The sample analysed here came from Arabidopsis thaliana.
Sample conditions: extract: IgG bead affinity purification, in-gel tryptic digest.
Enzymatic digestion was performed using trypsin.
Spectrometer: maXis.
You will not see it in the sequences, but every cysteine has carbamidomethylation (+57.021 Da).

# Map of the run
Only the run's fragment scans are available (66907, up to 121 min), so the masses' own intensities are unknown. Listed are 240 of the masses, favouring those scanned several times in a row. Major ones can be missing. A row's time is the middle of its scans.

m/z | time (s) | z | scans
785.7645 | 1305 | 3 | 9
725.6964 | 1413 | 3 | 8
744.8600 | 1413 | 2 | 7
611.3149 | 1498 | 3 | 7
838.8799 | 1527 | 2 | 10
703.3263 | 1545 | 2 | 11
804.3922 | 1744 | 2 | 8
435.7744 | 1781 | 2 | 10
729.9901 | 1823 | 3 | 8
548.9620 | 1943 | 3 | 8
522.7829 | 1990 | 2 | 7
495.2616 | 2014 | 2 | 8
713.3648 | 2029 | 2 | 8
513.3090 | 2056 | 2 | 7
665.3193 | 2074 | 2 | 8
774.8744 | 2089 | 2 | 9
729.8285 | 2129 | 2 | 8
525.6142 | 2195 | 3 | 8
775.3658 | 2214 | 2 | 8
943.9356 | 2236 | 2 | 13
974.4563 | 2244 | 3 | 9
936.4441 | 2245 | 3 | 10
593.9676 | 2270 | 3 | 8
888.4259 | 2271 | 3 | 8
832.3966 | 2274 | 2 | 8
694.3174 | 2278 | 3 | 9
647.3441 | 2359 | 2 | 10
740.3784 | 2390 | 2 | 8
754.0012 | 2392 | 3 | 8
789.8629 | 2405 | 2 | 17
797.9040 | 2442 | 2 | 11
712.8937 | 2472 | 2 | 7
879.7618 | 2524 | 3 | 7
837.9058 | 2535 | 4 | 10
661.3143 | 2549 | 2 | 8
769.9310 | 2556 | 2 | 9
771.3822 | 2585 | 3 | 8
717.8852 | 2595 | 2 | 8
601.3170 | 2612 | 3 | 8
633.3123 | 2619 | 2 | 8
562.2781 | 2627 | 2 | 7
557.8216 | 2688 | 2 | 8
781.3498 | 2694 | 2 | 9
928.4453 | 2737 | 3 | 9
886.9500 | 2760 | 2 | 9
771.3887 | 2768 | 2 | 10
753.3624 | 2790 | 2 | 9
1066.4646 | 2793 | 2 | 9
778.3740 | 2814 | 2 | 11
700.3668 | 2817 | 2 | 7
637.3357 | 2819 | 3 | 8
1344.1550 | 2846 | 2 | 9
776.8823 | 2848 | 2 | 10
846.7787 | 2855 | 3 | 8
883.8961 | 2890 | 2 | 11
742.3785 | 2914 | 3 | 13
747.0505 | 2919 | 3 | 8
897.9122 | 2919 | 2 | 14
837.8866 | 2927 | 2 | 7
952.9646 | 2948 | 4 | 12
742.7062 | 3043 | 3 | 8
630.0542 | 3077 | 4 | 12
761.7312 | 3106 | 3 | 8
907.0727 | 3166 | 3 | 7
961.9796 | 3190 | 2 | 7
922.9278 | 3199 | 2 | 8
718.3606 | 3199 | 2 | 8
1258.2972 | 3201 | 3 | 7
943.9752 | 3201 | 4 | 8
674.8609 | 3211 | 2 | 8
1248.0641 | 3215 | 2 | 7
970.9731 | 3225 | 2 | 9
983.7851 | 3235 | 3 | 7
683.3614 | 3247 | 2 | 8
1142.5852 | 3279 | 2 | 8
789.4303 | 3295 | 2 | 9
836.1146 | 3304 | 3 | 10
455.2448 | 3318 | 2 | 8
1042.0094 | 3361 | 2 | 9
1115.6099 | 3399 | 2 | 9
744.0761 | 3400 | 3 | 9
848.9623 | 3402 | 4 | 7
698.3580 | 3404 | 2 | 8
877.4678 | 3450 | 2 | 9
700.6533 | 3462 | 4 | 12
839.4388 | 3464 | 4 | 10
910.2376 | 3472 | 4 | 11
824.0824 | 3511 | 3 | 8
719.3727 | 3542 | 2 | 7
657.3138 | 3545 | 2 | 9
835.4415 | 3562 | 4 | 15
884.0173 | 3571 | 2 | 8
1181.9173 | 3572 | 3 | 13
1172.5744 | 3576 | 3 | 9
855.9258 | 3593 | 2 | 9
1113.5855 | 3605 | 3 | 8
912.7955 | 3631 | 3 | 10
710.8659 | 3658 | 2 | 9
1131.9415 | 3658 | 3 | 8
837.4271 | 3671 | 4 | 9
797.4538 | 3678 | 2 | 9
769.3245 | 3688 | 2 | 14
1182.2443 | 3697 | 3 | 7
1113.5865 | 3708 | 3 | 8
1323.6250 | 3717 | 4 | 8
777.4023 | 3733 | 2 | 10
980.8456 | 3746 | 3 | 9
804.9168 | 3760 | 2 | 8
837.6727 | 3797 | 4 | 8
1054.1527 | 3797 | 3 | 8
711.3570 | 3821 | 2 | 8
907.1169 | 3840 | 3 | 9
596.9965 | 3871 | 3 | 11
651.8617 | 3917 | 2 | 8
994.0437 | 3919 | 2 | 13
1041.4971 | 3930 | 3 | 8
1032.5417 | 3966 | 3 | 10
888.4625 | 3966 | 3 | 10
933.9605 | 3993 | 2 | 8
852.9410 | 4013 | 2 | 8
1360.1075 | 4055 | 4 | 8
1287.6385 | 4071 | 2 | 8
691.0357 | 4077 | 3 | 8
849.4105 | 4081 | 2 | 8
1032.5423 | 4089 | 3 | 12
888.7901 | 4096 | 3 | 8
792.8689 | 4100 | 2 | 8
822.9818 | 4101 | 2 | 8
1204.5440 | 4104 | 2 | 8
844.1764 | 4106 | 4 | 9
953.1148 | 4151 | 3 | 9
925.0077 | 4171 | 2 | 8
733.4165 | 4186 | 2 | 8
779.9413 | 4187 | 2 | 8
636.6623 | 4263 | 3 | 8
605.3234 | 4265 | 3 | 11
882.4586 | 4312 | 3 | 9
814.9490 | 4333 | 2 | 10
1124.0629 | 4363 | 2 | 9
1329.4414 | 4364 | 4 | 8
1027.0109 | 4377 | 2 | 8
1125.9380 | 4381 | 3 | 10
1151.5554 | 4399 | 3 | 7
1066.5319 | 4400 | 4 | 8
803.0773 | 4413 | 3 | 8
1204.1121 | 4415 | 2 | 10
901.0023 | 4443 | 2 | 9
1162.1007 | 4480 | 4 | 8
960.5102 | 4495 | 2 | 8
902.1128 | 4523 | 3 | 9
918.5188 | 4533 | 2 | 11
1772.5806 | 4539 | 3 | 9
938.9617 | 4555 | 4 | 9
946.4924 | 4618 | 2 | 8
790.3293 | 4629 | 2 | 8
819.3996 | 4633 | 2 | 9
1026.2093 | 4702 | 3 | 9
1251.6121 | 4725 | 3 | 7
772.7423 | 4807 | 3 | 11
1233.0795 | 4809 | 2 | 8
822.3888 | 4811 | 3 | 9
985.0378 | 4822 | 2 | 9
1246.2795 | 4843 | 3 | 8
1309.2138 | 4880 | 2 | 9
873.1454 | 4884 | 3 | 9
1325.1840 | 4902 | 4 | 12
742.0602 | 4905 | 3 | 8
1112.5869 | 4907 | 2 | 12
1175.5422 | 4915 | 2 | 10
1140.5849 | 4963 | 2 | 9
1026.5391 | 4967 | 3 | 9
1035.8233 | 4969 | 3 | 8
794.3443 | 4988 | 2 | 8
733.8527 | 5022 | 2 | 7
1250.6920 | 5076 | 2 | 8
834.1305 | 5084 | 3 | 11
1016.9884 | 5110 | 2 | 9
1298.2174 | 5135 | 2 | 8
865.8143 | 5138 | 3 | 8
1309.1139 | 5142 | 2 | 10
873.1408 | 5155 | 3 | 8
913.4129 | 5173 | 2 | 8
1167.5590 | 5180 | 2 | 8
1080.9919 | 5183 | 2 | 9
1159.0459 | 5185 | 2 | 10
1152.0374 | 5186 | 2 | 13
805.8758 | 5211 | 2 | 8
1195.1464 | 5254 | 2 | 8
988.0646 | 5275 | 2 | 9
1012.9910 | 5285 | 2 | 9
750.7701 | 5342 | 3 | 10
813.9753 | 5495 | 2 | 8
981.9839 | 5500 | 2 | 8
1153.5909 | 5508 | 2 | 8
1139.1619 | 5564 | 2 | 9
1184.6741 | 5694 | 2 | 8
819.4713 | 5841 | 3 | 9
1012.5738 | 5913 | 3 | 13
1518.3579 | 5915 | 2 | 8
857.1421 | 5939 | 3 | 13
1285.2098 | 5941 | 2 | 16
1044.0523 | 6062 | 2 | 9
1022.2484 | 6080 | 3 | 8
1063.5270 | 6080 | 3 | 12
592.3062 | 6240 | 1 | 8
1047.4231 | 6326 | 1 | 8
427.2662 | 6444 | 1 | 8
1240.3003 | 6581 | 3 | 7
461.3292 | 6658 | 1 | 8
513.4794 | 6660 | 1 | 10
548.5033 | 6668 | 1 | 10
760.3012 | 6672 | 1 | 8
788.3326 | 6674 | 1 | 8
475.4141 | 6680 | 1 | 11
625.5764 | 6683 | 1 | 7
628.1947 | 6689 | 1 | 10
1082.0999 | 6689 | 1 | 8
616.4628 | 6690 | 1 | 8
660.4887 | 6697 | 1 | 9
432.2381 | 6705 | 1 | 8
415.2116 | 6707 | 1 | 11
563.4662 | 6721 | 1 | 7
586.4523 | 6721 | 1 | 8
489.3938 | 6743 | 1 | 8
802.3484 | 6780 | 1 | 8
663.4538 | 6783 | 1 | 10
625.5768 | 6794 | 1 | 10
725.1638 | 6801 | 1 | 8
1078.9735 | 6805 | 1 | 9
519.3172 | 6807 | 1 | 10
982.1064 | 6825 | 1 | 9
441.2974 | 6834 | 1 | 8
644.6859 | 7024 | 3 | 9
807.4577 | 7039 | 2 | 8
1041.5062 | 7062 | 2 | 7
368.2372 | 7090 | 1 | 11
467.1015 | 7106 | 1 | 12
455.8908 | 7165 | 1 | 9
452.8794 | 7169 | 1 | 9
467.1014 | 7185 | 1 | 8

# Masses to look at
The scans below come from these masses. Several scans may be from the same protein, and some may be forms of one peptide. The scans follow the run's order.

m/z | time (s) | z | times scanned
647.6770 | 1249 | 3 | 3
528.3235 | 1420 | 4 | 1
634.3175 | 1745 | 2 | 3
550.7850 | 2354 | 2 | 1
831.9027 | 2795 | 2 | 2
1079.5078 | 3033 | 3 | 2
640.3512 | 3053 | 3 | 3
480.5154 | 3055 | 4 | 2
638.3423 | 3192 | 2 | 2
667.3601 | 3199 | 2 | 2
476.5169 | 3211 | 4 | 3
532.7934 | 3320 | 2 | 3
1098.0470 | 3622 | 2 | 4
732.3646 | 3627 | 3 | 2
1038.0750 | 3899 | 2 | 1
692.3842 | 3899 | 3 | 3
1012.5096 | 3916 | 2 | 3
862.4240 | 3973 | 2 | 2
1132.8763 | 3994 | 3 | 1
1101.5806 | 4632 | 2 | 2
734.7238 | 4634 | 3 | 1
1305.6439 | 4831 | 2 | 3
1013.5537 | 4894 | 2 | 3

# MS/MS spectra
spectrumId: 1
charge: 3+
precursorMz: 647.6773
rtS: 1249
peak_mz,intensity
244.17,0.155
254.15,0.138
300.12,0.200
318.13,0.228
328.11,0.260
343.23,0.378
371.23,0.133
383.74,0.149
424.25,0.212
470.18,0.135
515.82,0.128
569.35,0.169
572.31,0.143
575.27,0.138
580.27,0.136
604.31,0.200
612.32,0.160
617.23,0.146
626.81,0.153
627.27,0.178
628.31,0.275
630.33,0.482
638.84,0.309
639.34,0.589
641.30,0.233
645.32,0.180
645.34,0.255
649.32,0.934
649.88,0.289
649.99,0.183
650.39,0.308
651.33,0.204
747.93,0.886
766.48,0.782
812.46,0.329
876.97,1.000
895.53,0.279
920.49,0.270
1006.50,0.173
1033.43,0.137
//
Assignments:
mz,ion
343.23,y3 +PVK
766.48,y7
383.74,y7++
895.53,y8 +E
747.93,y14++
812.46,y15++ +E
876.97,y16++ +E
920.49,y17++ +S
318.13,b3 +TSE
300.12,b3-H2O
371.23,int. EIK
424.25,int. PPTK
Peptide candidates: {"TSEESAAEIKEPPTKPVK": "90%"}
Protein: Peptidyl-prolyl cis-trans isomerase CYP57 (CYP57, Q6Q152)

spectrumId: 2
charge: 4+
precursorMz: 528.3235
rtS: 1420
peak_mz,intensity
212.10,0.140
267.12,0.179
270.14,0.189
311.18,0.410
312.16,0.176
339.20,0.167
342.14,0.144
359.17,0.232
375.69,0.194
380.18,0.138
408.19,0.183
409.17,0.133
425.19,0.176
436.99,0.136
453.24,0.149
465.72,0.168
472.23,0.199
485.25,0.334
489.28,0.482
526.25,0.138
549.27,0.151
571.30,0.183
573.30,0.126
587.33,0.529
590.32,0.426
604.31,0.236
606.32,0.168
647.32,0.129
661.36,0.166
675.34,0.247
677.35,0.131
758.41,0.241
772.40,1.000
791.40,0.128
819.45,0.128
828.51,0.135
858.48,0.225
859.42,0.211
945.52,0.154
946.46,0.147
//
Assignments: -
Peptide candidates: unassigned

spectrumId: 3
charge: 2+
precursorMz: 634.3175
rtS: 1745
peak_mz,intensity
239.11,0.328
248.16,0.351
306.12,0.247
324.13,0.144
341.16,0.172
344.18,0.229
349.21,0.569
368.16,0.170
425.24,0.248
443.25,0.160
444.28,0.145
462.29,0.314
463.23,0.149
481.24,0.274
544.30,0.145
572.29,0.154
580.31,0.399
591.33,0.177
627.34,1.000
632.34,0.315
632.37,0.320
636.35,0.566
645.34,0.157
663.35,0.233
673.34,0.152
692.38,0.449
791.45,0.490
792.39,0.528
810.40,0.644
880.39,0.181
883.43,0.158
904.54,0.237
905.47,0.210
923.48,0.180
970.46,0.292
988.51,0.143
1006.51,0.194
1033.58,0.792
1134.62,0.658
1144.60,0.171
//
Assignments:
mz,ion
341.16,y3 +HAN
883.43,y8
970.46,y9 +S
324.13,y3-NH3
481.24,b5-H2O
810.40,b8-H2O
Peptide candidates: {"LSPSNSLEVHAN": "80%"}
Protein: SIT4 phosphatase-associated family protein (At3g45190, F4J5I0), if the peptide is right

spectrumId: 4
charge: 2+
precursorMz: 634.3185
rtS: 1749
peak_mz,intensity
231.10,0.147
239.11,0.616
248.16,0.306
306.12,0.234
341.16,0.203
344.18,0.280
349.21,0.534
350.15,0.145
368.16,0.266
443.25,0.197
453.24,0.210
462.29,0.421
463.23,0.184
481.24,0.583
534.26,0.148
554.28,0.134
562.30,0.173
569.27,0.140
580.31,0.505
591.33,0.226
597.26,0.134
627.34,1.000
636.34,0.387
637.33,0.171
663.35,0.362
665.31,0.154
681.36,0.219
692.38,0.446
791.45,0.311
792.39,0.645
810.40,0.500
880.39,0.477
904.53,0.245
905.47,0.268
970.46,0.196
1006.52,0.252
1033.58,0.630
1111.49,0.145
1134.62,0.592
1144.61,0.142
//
Assignments:
mz,ion
341.16,y3 +HAN
569.27,y5 +EV
970.46,y9
534.26,y10++ +P
481.24,b5-H2O
681.36,b7-H2O
810.40,b8-H2O
Peptide candidates: {"LSPSNSLEVHAN": "80%"}
Protein: SIT4 phosphatase-associated family protein (At3g45190, F4J5I0), if the peptide is right

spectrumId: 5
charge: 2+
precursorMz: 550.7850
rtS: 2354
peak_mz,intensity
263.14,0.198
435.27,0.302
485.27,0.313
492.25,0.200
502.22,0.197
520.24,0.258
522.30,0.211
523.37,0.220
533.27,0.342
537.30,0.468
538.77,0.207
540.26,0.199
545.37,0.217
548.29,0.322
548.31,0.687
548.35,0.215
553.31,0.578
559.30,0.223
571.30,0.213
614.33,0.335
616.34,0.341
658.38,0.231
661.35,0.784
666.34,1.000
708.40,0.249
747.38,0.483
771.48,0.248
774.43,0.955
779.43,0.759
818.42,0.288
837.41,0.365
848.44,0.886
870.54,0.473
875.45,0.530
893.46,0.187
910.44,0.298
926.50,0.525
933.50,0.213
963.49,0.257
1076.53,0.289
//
Assignments:
mz,ion
537.30,y5
666.34,y6 +E
779.43,y7 +I
926.50,y8 +F
Peptide candidates: {"SSFIEYGGIK": "90%"}
Protein: Protein DETOXIFICATION (AT9943_LOCUS3601, A0A7G2DZX9)

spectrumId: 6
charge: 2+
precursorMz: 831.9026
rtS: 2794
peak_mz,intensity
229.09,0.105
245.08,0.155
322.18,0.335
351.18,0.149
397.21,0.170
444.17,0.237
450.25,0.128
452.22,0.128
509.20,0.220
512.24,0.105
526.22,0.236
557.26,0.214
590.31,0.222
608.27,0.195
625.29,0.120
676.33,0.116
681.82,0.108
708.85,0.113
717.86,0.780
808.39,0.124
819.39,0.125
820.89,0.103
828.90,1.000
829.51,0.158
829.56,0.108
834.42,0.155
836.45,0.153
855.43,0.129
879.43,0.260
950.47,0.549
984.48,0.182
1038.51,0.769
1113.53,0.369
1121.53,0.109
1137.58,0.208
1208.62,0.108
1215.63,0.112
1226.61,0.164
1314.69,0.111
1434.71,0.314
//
Assignments:
mz,ion
590.31,y6
836.45,y8 +FV
1038.51,y10 +SD
1137.58,y11 +V
1208.62,y12 +A
1434.71,y14 +PE
717.86,y14++
229.09,b2 +NN
526.22,b5 +PEA
625.29,b6 +V
708.85,y14-H2O++
509.20,b5-NH3
608.27,b6-NH3
397.21,int. PEAV
Peptide candidates: {"NNPEAVSDFVGLESGK": "90%"}
Protein: Protein DETOXIFICATION (AT9943_LOCUS3601, A0A7G2DZX9)

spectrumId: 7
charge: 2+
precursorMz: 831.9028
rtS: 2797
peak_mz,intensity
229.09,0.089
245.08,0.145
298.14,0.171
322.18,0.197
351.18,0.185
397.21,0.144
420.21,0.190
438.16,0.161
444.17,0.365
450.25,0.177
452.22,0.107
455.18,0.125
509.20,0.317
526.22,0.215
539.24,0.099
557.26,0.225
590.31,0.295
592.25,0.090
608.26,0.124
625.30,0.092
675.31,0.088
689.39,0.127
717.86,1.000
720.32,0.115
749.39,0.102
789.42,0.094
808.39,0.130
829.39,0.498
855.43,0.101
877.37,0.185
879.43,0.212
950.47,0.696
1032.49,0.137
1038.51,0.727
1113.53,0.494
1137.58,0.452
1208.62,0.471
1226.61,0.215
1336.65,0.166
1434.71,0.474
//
Same precursor as scan 6 and at about the same time. Recurring here: that scan's b5, b6, y6, y10, y11, y12, y14 and y14++.
Assignments:
mz,ion
420.21,y4
590.31,y6 +GL
689.39,y7 +V
1038.51,y10 +SDF
1137.58,y11 +V
1208.62,y12 +A
1434.71,y14 +PE
717.86,y14++
229.09,b2 +NN
455.18,b4 +PE
526.22,b5 +A
625.30,b6 +V
438.16,b4-NH3
509.20,b5-NH3
608.26,b6-NH3
298.14,int. PEA
397.21,int. PEAV
Peptide candidates: {"NNPEAVSDFVGLESGK": "90%"}
Protein: Protein DETOXIFICATION (AT9943_LOCUS3601, A0A7G2DZX9)

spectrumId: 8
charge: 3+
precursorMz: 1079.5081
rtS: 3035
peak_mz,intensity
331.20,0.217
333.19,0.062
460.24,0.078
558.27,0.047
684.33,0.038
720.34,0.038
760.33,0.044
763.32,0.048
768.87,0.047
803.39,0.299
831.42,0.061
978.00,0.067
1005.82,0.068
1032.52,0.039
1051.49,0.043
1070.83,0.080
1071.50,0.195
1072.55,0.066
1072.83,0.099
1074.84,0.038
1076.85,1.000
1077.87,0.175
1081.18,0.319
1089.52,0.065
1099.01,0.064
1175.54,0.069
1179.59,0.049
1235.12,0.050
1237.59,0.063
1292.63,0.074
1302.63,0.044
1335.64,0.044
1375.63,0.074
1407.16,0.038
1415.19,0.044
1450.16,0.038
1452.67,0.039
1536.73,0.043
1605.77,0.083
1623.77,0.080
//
Assignments:
mz,ion
333.19,y2 +WK
763.32,b7
1237.59,b23++
1452.67,b27++
1536.73,b28-H2O++
Peptide candidates: {"PFTSSNEPVVLTSSSEPVDNKEEDLSDWK": "60%"}
Protein: Peptidyl-prolyl cis-trans isomerase CYP57 (CYP57, Q6Q152), if the peptide is right

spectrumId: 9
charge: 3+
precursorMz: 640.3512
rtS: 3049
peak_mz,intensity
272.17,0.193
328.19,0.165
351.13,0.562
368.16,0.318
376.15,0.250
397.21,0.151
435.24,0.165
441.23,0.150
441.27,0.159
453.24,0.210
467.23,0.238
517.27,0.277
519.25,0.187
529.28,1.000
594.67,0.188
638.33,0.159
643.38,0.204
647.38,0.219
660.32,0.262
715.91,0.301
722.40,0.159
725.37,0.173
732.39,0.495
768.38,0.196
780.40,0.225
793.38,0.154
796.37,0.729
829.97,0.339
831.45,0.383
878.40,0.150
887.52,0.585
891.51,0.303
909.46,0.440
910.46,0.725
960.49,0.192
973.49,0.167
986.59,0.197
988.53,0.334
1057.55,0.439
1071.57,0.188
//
Assignments:
mz,ion
887.52,y8
986.59,y9 +V
647.38,y12++ +GLH
715.91,y13++ +H
829.97,y15++ +DL
376.15,b3 +M[+15.9949]ID
467.23,b8++
660.32,b12++
Peptide candidates: {"M[+15.9949]IDLHGLHVSEALQVLK": "90%"}
Protein: Polyadenylate-binding protein-interacting protein 7 (CID7, O64843)

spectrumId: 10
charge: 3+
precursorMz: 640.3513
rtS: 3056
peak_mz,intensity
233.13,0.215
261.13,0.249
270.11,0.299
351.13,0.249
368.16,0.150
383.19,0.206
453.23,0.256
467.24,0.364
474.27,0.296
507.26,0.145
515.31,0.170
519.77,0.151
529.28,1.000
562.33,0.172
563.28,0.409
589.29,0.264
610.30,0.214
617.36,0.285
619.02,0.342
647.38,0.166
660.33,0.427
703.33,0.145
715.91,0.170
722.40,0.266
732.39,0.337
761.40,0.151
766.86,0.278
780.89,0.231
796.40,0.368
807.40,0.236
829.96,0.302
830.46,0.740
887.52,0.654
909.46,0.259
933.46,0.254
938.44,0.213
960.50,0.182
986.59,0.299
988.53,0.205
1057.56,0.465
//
Same precursor as scan 9 and at about the same time. Recurring here: scan 9's b8++, b12++, y8, y9, y12++, y13++ and y15++.
Assignments:
mz,ion
887.52,y8
986.59,y9 +V
562.33,y10++ +H
647.38,y12++ +GL
715.91,y13++ +H
829.96,y15++ +DL
261.13,b2 +M[+15.9949]I
796.40,b7
933.46,b8 +H
467.24,b8++
660.33,b12++
780.89,b14++ +LQ
233.13,a2
619.02,p-CH4SO+++
Peptide candidates: {"M[+15.9949]IDLHGLHVSEALQVLK": "99%"}
Protein: Polyadenylate-binding protein-interacting protein 7 (CID7, O64843)

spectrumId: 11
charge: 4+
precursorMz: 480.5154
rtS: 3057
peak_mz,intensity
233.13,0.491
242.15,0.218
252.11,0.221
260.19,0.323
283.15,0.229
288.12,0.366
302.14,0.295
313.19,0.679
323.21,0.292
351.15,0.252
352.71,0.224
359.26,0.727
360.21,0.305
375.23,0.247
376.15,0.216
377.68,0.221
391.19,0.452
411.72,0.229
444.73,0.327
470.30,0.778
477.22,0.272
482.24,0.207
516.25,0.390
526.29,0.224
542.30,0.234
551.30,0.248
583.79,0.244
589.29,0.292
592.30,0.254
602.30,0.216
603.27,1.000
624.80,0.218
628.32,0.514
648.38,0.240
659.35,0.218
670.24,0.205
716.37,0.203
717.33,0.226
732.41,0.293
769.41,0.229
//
Assignments:
mz,ion
260.19,y2 +LK
359.26,y3 +V
376.15,b3 +M[+15.9949]ID
624.80,b11++
470.30,y4-NH3
732.41,b7-CH4SO
233.13,a2
288.12,int. SEA
313.19,int. ALQ
Peptide candidates: {"M[+15.9949]IDLHGLHVSEALQVLK": "90%"}
Protein: Polyadenylate-binding protein-interacting protein 7 (CID7, O64843)

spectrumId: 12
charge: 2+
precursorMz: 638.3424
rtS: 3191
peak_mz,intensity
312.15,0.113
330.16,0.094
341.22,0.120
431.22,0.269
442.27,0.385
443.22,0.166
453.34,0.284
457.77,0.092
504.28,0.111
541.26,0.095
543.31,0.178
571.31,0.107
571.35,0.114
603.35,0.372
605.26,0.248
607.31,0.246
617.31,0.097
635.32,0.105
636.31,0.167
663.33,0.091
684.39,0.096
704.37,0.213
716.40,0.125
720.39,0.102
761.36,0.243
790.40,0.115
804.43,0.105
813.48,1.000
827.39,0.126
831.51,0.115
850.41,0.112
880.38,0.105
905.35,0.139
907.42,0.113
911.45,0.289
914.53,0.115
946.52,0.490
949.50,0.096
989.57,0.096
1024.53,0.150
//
Assignments:
mz,ion
442.27,y4
571.31,y5 +E
684.39,y6 +L
946.52,y8 +YV
330.16,b3 +[+42.0106]-STV
312.15,b3-H2O
Peptide candidates: {"[+42.0106]-STVYVLEPPTK": "60%"}
Protein: Peptidyl-prolyl cis-trans isomerase CYP57 (CYP57, Q6Q152), if the peptide is right

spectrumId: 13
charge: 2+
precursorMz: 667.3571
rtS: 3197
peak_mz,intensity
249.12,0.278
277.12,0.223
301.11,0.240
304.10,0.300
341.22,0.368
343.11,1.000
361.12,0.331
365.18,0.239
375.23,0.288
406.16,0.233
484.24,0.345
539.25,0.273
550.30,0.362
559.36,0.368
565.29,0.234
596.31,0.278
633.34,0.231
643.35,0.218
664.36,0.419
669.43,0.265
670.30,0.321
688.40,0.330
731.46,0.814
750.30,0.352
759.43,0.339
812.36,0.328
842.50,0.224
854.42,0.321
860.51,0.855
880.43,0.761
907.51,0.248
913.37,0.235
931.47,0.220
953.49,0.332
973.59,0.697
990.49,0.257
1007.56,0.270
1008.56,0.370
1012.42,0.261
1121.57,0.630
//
Assignments:
mz,ion
731.46,y7
860.51,y8 +E
973.59,y9 +L
361.12,b3 +EAC
842.50,y8-H2O
343.11,b3-H2O
Peptide candidates: {"EACLESLATVLK": "90%"}
Protein: Protein DETOXIFICATION (AT9943_LOCUS3601, A0A7G2DZX9)
Probably co-isolated: LVGLAPLMGSYGR/2 at m/z 667.37, with y5 539.25, y6 670.30, y8 880.43, y11 1121.57

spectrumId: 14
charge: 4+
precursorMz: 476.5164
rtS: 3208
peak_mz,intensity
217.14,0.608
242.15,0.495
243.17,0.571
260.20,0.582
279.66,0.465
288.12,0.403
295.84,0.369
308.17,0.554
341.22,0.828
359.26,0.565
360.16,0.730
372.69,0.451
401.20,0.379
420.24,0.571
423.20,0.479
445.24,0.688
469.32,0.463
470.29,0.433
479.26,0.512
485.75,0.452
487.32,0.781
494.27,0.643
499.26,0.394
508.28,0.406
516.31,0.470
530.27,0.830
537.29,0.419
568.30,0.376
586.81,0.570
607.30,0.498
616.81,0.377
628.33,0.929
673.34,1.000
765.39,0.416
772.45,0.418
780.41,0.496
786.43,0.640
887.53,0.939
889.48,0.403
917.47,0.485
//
Relative to scan 10, this peptide measures about 16.00 Da lighter. The peaks in common include that scan's y8. Shifted by that mass: that scan's b7 to 780.41, b8 to 917.47.
Assignments:
mz,ion
260.20,y2 +LK
359.26,y3 +V
487.32,y4 +Q
887.53,y8
772.45,y14++
360.16,b3 +MID
780.41,b7
917.47,b8 +H
616.81,b11++ +VSE
243.17,y2-NH3
470.29,y4-NH3
217.14,a2
288.12,int. SEA
308.17,int. LHG
341.22,int. LQV
401.20,int. SEAL
423.20,int. DLHG
Peptide candidates: {"MIDLHGLHVSEALQVLK": "99%"}
Protein: Polyadenylate-binding protein-interacting protein 7 (CID7, O64843)

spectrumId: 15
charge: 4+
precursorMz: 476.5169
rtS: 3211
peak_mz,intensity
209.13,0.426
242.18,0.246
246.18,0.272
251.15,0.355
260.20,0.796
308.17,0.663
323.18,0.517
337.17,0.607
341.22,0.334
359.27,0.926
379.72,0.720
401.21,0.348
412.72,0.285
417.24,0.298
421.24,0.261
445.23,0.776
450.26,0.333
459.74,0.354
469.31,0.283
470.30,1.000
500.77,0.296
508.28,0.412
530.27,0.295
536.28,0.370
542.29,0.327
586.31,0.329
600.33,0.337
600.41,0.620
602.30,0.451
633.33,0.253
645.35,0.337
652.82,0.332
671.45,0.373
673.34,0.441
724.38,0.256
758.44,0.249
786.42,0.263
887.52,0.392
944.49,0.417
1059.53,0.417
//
The same precursor as scan 14 and at about the same time. Recurring here: scan 14's y2, y3 and y8.
Assignments:
mz,ion
260.20,y2 +LK
359.27,y3 +V
600.41,y5 +LQ
671.45,y6 +A
887.52,y8 +SE
586.31,b16+++
470.30,y4-NH3
308.17,int. LHG
401.21,int. SEAL
445.23,int. HGLH
Peptide candidates: {"MIDLHGLHVSEALQVLK": "90%"}
Protein: Polyadenylate-binding protein-interacting protein 7 (CID7, O64843)

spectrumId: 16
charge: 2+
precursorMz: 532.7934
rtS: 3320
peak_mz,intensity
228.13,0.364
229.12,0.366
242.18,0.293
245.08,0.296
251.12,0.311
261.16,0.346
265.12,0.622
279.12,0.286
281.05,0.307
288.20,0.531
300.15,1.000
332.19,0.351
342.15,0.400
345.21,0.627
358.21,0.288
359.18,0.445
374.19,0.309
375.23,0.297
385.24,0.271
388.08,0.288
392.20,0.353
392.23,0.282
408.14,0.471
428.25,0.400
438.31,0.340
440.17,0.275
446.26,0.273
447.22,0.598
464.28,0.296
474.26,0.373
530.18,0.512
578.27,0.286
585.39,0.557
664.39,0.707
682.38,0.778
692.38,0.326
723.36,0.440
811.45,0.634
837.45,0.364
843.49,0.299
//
Assignments:
mz,ion
375.23,y3 +DIK
446.26,y4 +A
837.45,y7 +MFL
228.13,b2 +NL
359.18,b3 +M
242.18,y2-H2O
428.25,y4-H2O
342.15,b3-NH3
Peptide candidates: {"NLMFLADIK": "95%"}
Protein: Protein DETOXIFICATION (AT9943_LOCUS3601, A0A7G2DZX9)

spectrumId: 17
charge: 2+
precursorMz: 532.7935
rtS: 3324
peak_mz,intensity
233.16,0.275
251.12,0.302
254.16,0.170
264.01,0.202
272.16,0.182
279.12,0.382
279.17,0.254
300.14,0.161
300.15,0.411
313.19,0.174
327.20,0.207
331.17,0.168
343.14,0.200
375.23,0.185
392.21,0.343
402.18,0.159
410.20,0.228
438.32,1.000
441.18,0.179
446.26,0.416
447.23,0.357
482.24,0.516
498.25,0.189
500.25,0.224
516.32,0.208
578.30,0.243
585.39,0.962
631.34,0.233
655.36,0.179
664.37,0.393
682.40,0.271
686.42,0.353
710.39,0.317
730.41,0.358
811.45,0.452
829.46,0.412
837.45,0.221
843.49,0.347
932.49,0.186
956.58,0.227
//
The same precursor as scan 16 and at about the same time. The peaks in common include that scan's y3, y4 and y7.
Assignments:
mz,ion
375.23,y3 +DIK
446.26,y4 +A
837.45,y7 +MFL
Peptide candidates: {"NLMFLADIK": "90%"}
Protein: Protein DETOXIFICATION (AT9943_LOCUS3601, A0A7G2DZX9)

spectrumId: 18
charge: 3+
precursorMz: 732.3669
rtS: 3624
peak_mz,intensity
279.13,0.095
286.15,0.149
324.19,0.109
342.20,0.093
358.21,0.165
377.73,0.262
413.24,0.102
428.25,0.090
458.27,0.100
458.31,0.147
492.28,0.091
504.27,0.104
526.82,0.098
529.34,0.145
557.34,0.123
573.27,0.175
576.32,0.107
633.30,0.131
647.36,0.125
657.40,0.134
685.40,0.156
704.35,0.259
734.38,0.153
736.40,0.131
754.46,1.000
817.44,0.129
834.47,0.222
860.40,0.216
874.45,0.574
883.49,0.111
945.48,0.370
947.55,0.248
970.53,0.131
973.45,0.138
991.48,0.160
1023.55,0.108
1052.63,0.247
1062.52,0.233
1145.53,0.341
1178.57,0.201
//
Assignments:
mz,ion
458.31,y4
529.34,y5 +A
657.40,y6 +Q
754.46,y7 +P
377.73,y7++
883.49,y8 +E
970.53,y9 +S
Peptide candidates: {"YLLEEEGLDYSEPQAGLLR": "90%"}
Protein: Polyadenylate-binding protein-interacting protein 7 (CID7, O64843)

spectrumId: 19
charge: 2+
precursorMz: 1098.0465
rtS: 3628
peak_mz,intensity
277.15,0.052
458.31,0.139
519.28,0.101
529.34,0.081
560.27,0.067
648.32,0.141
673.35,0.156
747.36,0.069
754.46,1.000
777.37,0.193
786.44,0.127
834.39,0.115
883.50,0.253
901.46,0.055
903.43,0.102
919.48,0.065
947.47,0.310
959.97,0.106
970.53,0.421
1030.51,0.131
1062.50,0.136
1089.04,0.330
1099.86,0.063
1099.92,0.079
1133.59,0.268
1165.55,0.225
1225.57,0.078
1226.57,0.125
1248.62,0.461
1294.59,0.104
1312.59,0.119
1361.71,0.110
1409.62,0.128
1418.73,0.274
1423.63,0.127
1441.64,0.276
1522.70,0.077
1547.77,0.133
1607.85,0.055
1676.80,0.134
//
The same neutral mass as scan 18, at another charge and at about the same time. The peaks in common include that scan's y4, y5, y7, y8 and y9.
Assignments:
mz,ion
458.31,y4
529.34,y5 +A
754.46,y7 +PQ
883.50,y8 +E
970.53,y9 +S
1133.59,y10 +Y
1248.62,y11 +D
1361.71,y12 +L
1418.73,y13 +G
1547.77,y14 +E
1676.80,y15 +E
903.43,y16++ +E
959.97,y17++ +L
277.15,b2 +YL
519.28,b4 +LE
648.32,b5 +E
777.37,b6 +E
834.39,b7 +G
947.47,b8 +L
1062.50,b9 +D
1225.57,b10 +Y
1312.59,b11 +S
1441.64,b12 +E
1294.59,b11-H2O
1423.63,b12-H2O
919.48,a8
1089.04,p-H2O++
Peptide candidates: {"YLLEEEGLDYSEPQAGLLR": "99%"}
Protein: Polyadenylate-binding protein-interacting protein 7 (CID7, O64843)

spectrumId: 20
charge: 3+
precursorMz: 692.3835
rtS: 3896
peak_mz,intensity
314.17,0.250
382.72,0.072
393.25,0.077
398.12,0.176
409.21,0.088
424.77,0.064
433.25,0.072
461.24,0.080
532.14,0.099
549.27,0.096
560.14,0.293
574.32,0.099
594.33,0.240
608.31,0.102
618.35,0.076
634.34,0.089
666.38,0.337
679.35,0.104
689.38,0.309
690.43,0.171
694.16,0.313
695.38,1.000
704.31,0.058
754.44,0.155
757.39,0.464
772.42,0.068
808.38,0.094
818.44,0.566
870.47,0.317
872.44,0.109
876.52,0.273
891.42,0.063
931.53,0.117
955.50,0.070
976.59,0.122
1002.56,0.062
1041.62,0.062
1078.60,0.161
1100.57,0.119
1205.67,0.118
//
Assignments:
mz,ion
594.33,y5
757.39,y6 +Y
870.47,y7 +L
1100.57,y9 +TE
666.38,b6
876.52,b8 +PL
1205.67,b11 +VTE
Peptide candidates: {"[+42.0106]-LPGEKVPLVTELYGYNLK": "40%"}
Protein: Transcriptional adapter ADA2a (ADA2A, Q9SFD5), if the peptide is right

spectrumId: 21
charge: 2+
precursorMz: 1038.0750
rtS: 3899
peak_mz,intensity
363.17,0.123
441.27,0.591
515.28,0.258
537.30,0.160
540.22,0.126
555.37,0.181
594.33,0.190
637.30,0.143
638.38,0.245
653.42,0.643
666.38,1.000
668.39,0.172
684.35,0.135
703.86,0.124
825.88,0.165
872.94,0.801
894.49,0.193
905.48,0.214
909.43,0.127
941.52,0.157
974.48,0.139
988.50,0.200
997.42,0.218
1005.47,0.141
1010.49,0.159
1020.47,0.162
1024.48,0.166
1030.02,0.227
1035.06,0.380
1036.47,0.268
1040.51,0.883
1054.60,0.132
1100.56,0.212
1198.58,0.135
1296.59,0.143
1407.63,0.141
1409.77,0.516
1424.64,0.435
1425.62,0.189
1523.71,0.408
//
Assignments: -
Peptide candidates: unassigned

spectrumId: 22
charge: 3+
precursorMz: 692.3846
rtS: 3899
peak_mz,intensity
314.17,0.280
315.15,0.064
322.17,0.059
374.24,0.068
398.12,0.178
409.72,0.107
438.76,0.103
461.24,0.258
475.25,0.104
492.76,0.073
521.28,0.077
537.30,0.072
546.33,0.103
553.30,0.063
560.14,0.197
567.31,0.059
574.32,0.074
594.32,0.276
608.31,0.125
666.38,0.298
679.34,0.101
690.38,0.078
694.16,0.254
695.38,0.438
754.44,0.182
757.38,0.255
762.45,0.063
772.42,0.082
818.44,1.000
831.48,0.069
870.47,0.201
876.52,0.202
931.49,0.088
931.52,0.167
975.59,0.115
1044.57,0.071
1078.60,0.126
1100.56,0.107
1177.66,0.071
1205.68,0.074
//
Assignments:
mz,ion
374.24,y3 +NLK
537.30,y4 +Y
594.32,y5 +G
757.38,y6 +Y
870.47,y7 +L
1100.56,y9 +TE
567.31,b5
666.38,b6 +V
876.52,b8 +PL
438.76,b8++
975.59,b9 +V
1205.68,b11 +TE
Peptide candidates: {"[+42.0106]-LPGEKVPLVTELYGYNLK": "85%"}
Protein: Transcriptional adapter ADA2a (ADA2A, Q9SFD5)

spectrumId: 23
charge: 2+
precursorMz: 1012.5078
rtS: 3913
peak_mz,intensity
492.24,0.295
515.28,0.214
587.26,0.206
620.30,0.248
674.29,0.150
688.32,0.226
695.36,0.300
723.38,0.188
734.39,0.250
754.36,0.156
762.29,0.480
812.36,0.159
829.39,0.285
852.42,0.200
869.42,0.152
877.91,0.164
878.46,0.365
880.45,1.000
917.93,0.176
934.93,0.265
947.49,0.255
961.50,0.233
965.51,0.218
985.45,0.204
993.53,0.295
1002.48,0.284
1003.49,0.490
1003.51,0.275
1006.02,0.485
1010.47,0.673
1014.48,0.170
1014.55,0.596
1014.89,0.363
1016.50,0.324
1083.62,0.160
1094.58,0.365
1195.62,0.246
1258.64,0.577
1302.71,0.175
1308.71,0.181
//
Assignments:
mz,ion
492.24,y4
620.30,y5 +Q
880.45,y7 +FL
993.53,y8 +I
1094.58,y9 +T
1195.62,y10 +T
1308.71,y11 +L
587.26,b5
829.39,b7 +EL
812.36,b7-NH3
1003.51,p-H2O++
Peptide candidates: {"ELTNEELTTIFLQSTER": "99%"}
Protein: Uncharacterized protein F7P3_10 (F7P3_10, Q9M195)

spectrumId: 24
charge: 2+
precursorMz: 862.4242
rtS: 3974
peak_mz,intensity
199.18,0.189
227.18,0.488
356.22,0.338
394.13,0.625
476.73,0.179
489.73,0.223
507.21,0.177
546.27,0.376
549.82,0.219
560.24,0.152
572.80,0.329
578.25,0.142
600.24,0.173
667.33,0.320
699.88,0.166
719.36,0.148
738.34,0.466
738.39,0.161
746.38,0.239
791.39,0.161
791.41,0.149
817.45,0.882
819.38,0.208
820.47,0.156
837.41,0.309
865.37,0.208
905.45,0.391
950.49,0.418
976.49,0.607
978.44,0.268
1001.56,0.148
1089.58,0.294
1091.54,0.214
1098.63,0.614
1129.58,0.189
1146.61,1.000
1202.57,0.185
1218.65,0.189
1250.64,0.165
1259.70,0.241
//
Assignments:
mz,ion
791.41,y6
905.45,y7 +N
976.49,y8 +A
1089.58,y9 +L
1146.61,y10 +G
394.13,b3 +DYD
507.21,b4 +L
578.25,b5 +A
819.38,b8 +GLA
1129.58,y10-NH3
560.24,b5-H2O
791.39,a8
Peptide candidates: {"DYDLAGLANNLNQFR": "99%"}
Protein: SIT4 phosphatase-associated family protein (At3g45190, F4J5I0)

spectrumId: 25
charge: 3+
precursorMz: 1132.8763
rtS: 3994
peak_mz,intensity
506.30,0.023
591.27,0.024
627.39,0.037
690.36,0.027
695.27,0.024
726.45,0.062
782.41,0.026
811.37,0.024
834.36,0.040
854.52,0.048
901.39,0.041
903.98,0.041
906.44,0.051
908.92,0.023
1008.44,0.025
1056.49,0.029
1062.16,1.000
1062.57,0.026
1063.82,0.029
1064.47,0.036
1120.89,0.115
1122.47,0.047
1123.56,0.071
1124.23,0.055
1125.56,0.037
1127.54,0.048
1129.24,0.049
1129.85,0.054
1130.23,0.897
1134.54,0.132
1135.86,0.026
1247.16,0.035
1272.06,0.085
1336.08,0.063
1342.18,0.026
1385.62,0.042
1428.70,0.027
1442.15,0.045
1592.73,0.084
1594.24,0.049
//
Assignments:
mz,ion
1008.44,y8
1272.06,y26++
1336.08,y27++ +Q
1385.62,y28++ +V
1442.15,y29++ +L
1592.73,y32++ +PGF
1062.16,y32+++
627.39,b6
726.45,b7 +V
854.52,b8 +Q
Peptide candidates: {"VIPGFLVQGGDPTGSGTGGDSIYGGVFADEFHSR": "60%"}
Protein: Peptidyl-prolyl cis-trans isomerase CYP57 (CYP57, Q6Q152), if the peptide is right

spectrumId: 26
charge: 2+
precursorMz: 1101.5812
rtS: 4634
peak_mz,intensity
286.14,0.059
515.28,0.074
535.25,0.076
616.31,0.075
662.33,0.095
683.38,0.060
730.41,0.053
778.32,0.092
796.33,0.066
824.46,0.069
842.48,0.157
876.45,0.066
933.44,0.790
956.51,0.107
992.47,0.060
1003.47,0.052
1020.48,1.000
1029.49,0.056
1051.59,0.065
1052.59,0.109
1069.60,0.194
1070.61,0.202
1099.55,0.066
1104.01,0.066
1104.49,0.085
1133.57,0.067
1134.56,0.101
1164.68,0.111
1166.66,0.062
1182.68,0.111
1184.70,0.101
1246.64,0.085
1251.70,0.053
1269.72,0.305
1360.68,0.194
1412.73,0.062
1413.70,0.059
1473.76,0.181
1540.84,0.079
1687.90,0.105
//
Assignments:
mz,ion
662.33,y6
933.44,y9 +PSS
1020.48,y10 +S
1133.57,y11 +I
1246.64,y12 +L
1360.68,y13 +N
1473.76,y14 +I
1687.90,y16 +TI
616.31,b6
842.48,b8 +II
956.51,b9 +N
1069.60,b10 +L
1182.68,b11 +I
1269.72,b12 +S
1540.84,b15 +PSS
824.46,b8-H2O
1051.59,b10-H2O
1052.59,b10-NH3
1164.68,b11-H2O
1251.70,b12-H2O
1070.61,b10 isotope
Peptide candidates: {"SAAVWTIINLISPSSPGAFDR": "90%"}
Protein: Protein DETOXIFICATION (AT9943_LOCUS3601, A0A7G2DZX9)

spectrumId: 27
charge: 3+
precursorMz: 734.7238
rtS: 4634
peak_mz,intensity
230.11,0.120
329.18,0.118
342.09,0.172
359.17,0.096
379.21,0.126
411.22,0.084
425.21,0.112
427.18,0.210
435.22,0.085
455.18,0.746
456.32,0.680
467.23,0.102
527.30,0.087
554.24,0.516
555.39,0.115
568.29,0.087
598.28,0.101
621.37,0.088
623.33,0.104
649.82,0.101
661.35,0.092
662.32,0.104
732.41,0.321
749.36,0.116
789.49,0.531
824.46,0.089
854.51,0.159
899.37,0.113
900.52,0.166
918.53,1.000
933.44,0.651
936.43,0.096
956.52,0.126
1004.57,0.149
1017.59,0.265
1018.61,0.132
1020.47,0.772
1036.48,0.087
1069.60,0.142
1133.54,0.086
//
Same neutral mass as scan 26, at another charge and at about the same time. Recurring here: that scan's b9, b10, y6, y9 and y10.
Assignments:
mz,ion
662.32,y6
749.36,y7 +S
933.44,y9 +PS
467.23,y9++
1020.47,y10 +S
230.11,b3 +SAA
329.18,b4 +V
956.52,b9
1069.60,b10 +L
824.46,b8-H2O
Peptide candidates: {"SAAVWTIINLISPSSPGAFDR": "90%"}
Protein: Protein DETOXIFICATION (AT9943_LOCUS3601, A0A7G2DZX9)

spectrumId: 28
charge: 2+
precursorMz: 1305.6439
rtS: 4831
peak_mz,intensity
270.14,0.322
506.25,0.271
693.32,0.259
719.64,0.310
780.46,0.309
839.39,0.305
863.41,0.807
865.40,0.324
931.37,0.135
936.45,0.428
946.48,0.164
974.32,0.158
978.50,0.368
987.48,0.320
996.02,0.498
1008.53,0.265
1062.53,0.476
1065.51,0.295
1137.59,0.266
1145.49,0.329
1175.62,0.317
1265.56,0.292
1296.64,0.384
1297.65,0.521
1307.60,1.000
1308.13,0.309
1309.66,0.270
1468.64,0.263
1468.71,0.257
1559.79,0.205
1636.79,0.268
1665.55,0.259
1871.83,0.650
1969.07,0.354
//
Assignments:
mz,ion
506.25,y4
1062.53,y10
1175.62,y11 +L
1559.79,y15
936.45,b8
1265.56,b11 +DVD
1296.64,p-H2O++
Peptide candidates: {"IYSGLDTWDVDGLLGADLLSETEK": "90%"}
Protein: Transcriptional adapter ADA2a (ADA2A, Q9SFD5)

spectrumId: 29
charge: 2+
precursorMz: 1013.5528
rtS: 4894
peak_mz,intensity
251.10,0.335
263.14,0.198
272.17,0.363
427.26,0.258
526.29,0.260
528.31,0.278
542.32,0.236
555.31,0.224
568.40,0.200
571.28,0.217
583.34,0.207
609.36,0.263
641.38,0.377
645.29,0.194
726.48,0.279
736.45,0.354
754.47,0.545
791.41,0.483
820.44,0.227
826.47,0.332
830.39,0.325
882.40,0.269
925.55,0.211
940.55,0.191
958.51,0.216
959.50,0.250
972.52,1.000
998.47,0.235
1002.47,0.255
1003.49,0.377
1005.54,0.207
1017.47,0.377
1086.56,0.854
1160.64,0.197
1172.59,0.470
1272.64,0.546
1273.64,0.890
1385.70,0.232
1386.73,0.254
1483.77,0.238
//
Assignments:
mz,ion
272.17,y2 +PR
972.52,y8
1086.56,y9 +N
1272.64,y10 +W
1385.70,y11 +L
542.32,b5
641.38,b6 +V
754.47,b7 +L
940.55,b8 +W
736.45,b7-H2O
726.48,a7
Peptide candidates: {"ILSVEVLWNPFEDIVPR": "90%"}
Protein: Peptidyl-prolyl cis-trans isomerase CYP57 (CYP57, Q6Q152)

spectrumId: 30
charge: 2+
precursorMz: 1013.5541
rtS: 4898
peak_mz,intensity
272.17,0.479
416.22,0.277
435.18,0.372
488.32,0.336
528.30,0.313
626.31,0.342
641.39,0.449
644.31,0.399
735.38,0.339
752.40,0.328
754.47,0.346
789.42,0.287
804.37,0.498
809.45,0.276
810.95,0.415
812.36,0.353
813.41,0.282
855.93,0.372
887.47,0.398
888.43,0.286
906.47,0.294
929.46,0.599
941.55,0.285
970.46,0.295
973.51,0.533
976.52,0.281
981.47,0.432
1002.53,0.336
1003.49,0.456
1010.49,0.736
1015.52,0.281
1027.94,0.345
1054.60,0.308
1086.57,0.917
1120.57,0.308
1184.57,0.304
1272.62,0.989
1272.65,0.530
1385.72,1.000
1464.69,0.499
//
The same precursor as scan 29 and at about the same time. Shared peaks include that scan's b6, b7, y2, y9, y10 and y11.
Assignments:
mz,ion
272.17,y2 +PR
1086.57,y9
1272.65,y10 +W
1385.72,y11 +L
641.39,b6
754.47,b7 +L
1054.60,b9 +WN
Peptide candidates: {"ILSVEVLWNPFEDIVPR": "90%"}
Protein: Peptidyl-prolyl cis-trans isomerase CYP57 (CYP57, Q6Q152)

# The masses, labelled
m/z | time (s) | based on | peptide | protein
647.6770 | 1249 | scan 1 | TSEESAAEIKEPPTKPVK | CYP57
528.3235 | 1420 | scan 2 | unassigned | -
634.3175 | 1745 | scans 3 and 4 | LSPSNSLEVHAN (uncertain) | SIT4 phosphatase-associated family protein (F4J5I0), if the peptide is right
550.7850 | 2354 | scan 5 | SSFIEYGGIK | Protein DETOXIFICATION (A0A7G2DZX9)
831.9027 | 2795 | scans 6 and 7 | NNPEAVSDFVGLESGK | Protein DETOXIFICATION (A0A7G2DZX9)
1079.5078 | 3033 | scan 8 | PFTSSNEPVVLTSSSEPVDNKEEDLSDWK (uncertain) | CYP57, if the peptide is right
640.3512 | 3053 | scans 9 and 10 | M[+15.9949]IDLHGLHVSEALQVLK | CID7
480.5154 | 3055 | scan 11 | M[+15.9949]IDLHGLHVSEALQVLK | CID7
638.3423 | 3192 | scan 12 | [+42.0106]-STVYVLEPPTK (uncertain) | CYP57, if the peptide is right
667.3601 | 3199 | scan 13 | EACLESLATVLK | Protein DETOXIFICATION (A0A7G2DZX9)
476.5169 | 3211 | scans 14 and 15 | MIDLHGLHVSEALQVLK | CID7
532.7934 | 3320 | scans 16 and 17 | NLMFLADIK | Protein DETOXIFICATION (A0A7G2DZX9)
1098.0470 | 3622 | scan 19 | YLLEEEGLDYSEPQAGLLR | CID7
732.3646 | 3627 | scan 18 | YLLEEEGLDYSEPQAGLLR | CID7
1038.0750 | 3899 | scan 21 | unassigned | -
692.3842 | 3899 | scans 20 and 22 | [+42.0106]-LPGEKVPLVTELYGYNLK | ADA2A
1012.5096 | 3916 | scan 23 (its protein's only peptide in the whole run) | ELTNEELTTIFLQSTER | Uncharacterized protein F7P3_10 (Q9M195) (rests on one peptide)
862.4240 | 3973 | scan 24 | DYDLAGLANNLNQFR | SIT4 phosphatase-associated family protein (F4J5I0)
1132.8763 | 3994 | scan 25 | VIPGFLVQGGDPTGSGTGGDSIYGGVFADEFHSR (uncertain) | CYP57, if the peptide is right
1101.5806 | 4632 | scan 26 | SAAVWTIINLISPSSPGAFDR | Protein DETOXIFICATION (A0A7G2DZX9)
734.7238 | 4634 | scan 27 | SAAVWTIINLISPSSPGAFDR | Protein DETOXIFICATION (A0A7G2DZX9)
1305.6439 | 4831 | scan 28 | IYSGLDTWDVDGLLGADLLSETEK | ADA2A
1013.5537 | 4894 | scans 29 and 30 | ILSVEVLWNPFEDIVPR | CYP57

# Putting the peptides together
- Scans 1, 29 and 30: 2 peptides of Peptidyl-prolyl cis-trans isomerase CYP57 (CYP57, Q6Q152). These scans cover residues 163-179 and 184-201 of its 504 residues. Scans 8, 12 and 25 may belong here too.
- Scans 5, 6, 7, 13, 16, 17, 26 and 27: 5 peptides of Protein DETOXIFICATION (AT9943_LOCUS3601, A0A7G2DZX9). These scans cover residues 696-723, 931-940, 963-971 and 1092-1112 of its 1154 residues.
- Scans 9, 10, 11, 14, 15, 18 and 19: 2 peptides of Polyadenylate-binding protein-interacting protein 7 (CID7, O64843). These scans cover residues 484-500 and 545-563 of its 567 residues.
- Scans 22 and 28: 2 peptides of Transcriptional adapter ADA2a (ADA2A, Q9SFD5). These scans cover residues 261-278 and 463-486 of its 548 residues. Scan 20 may belong here too.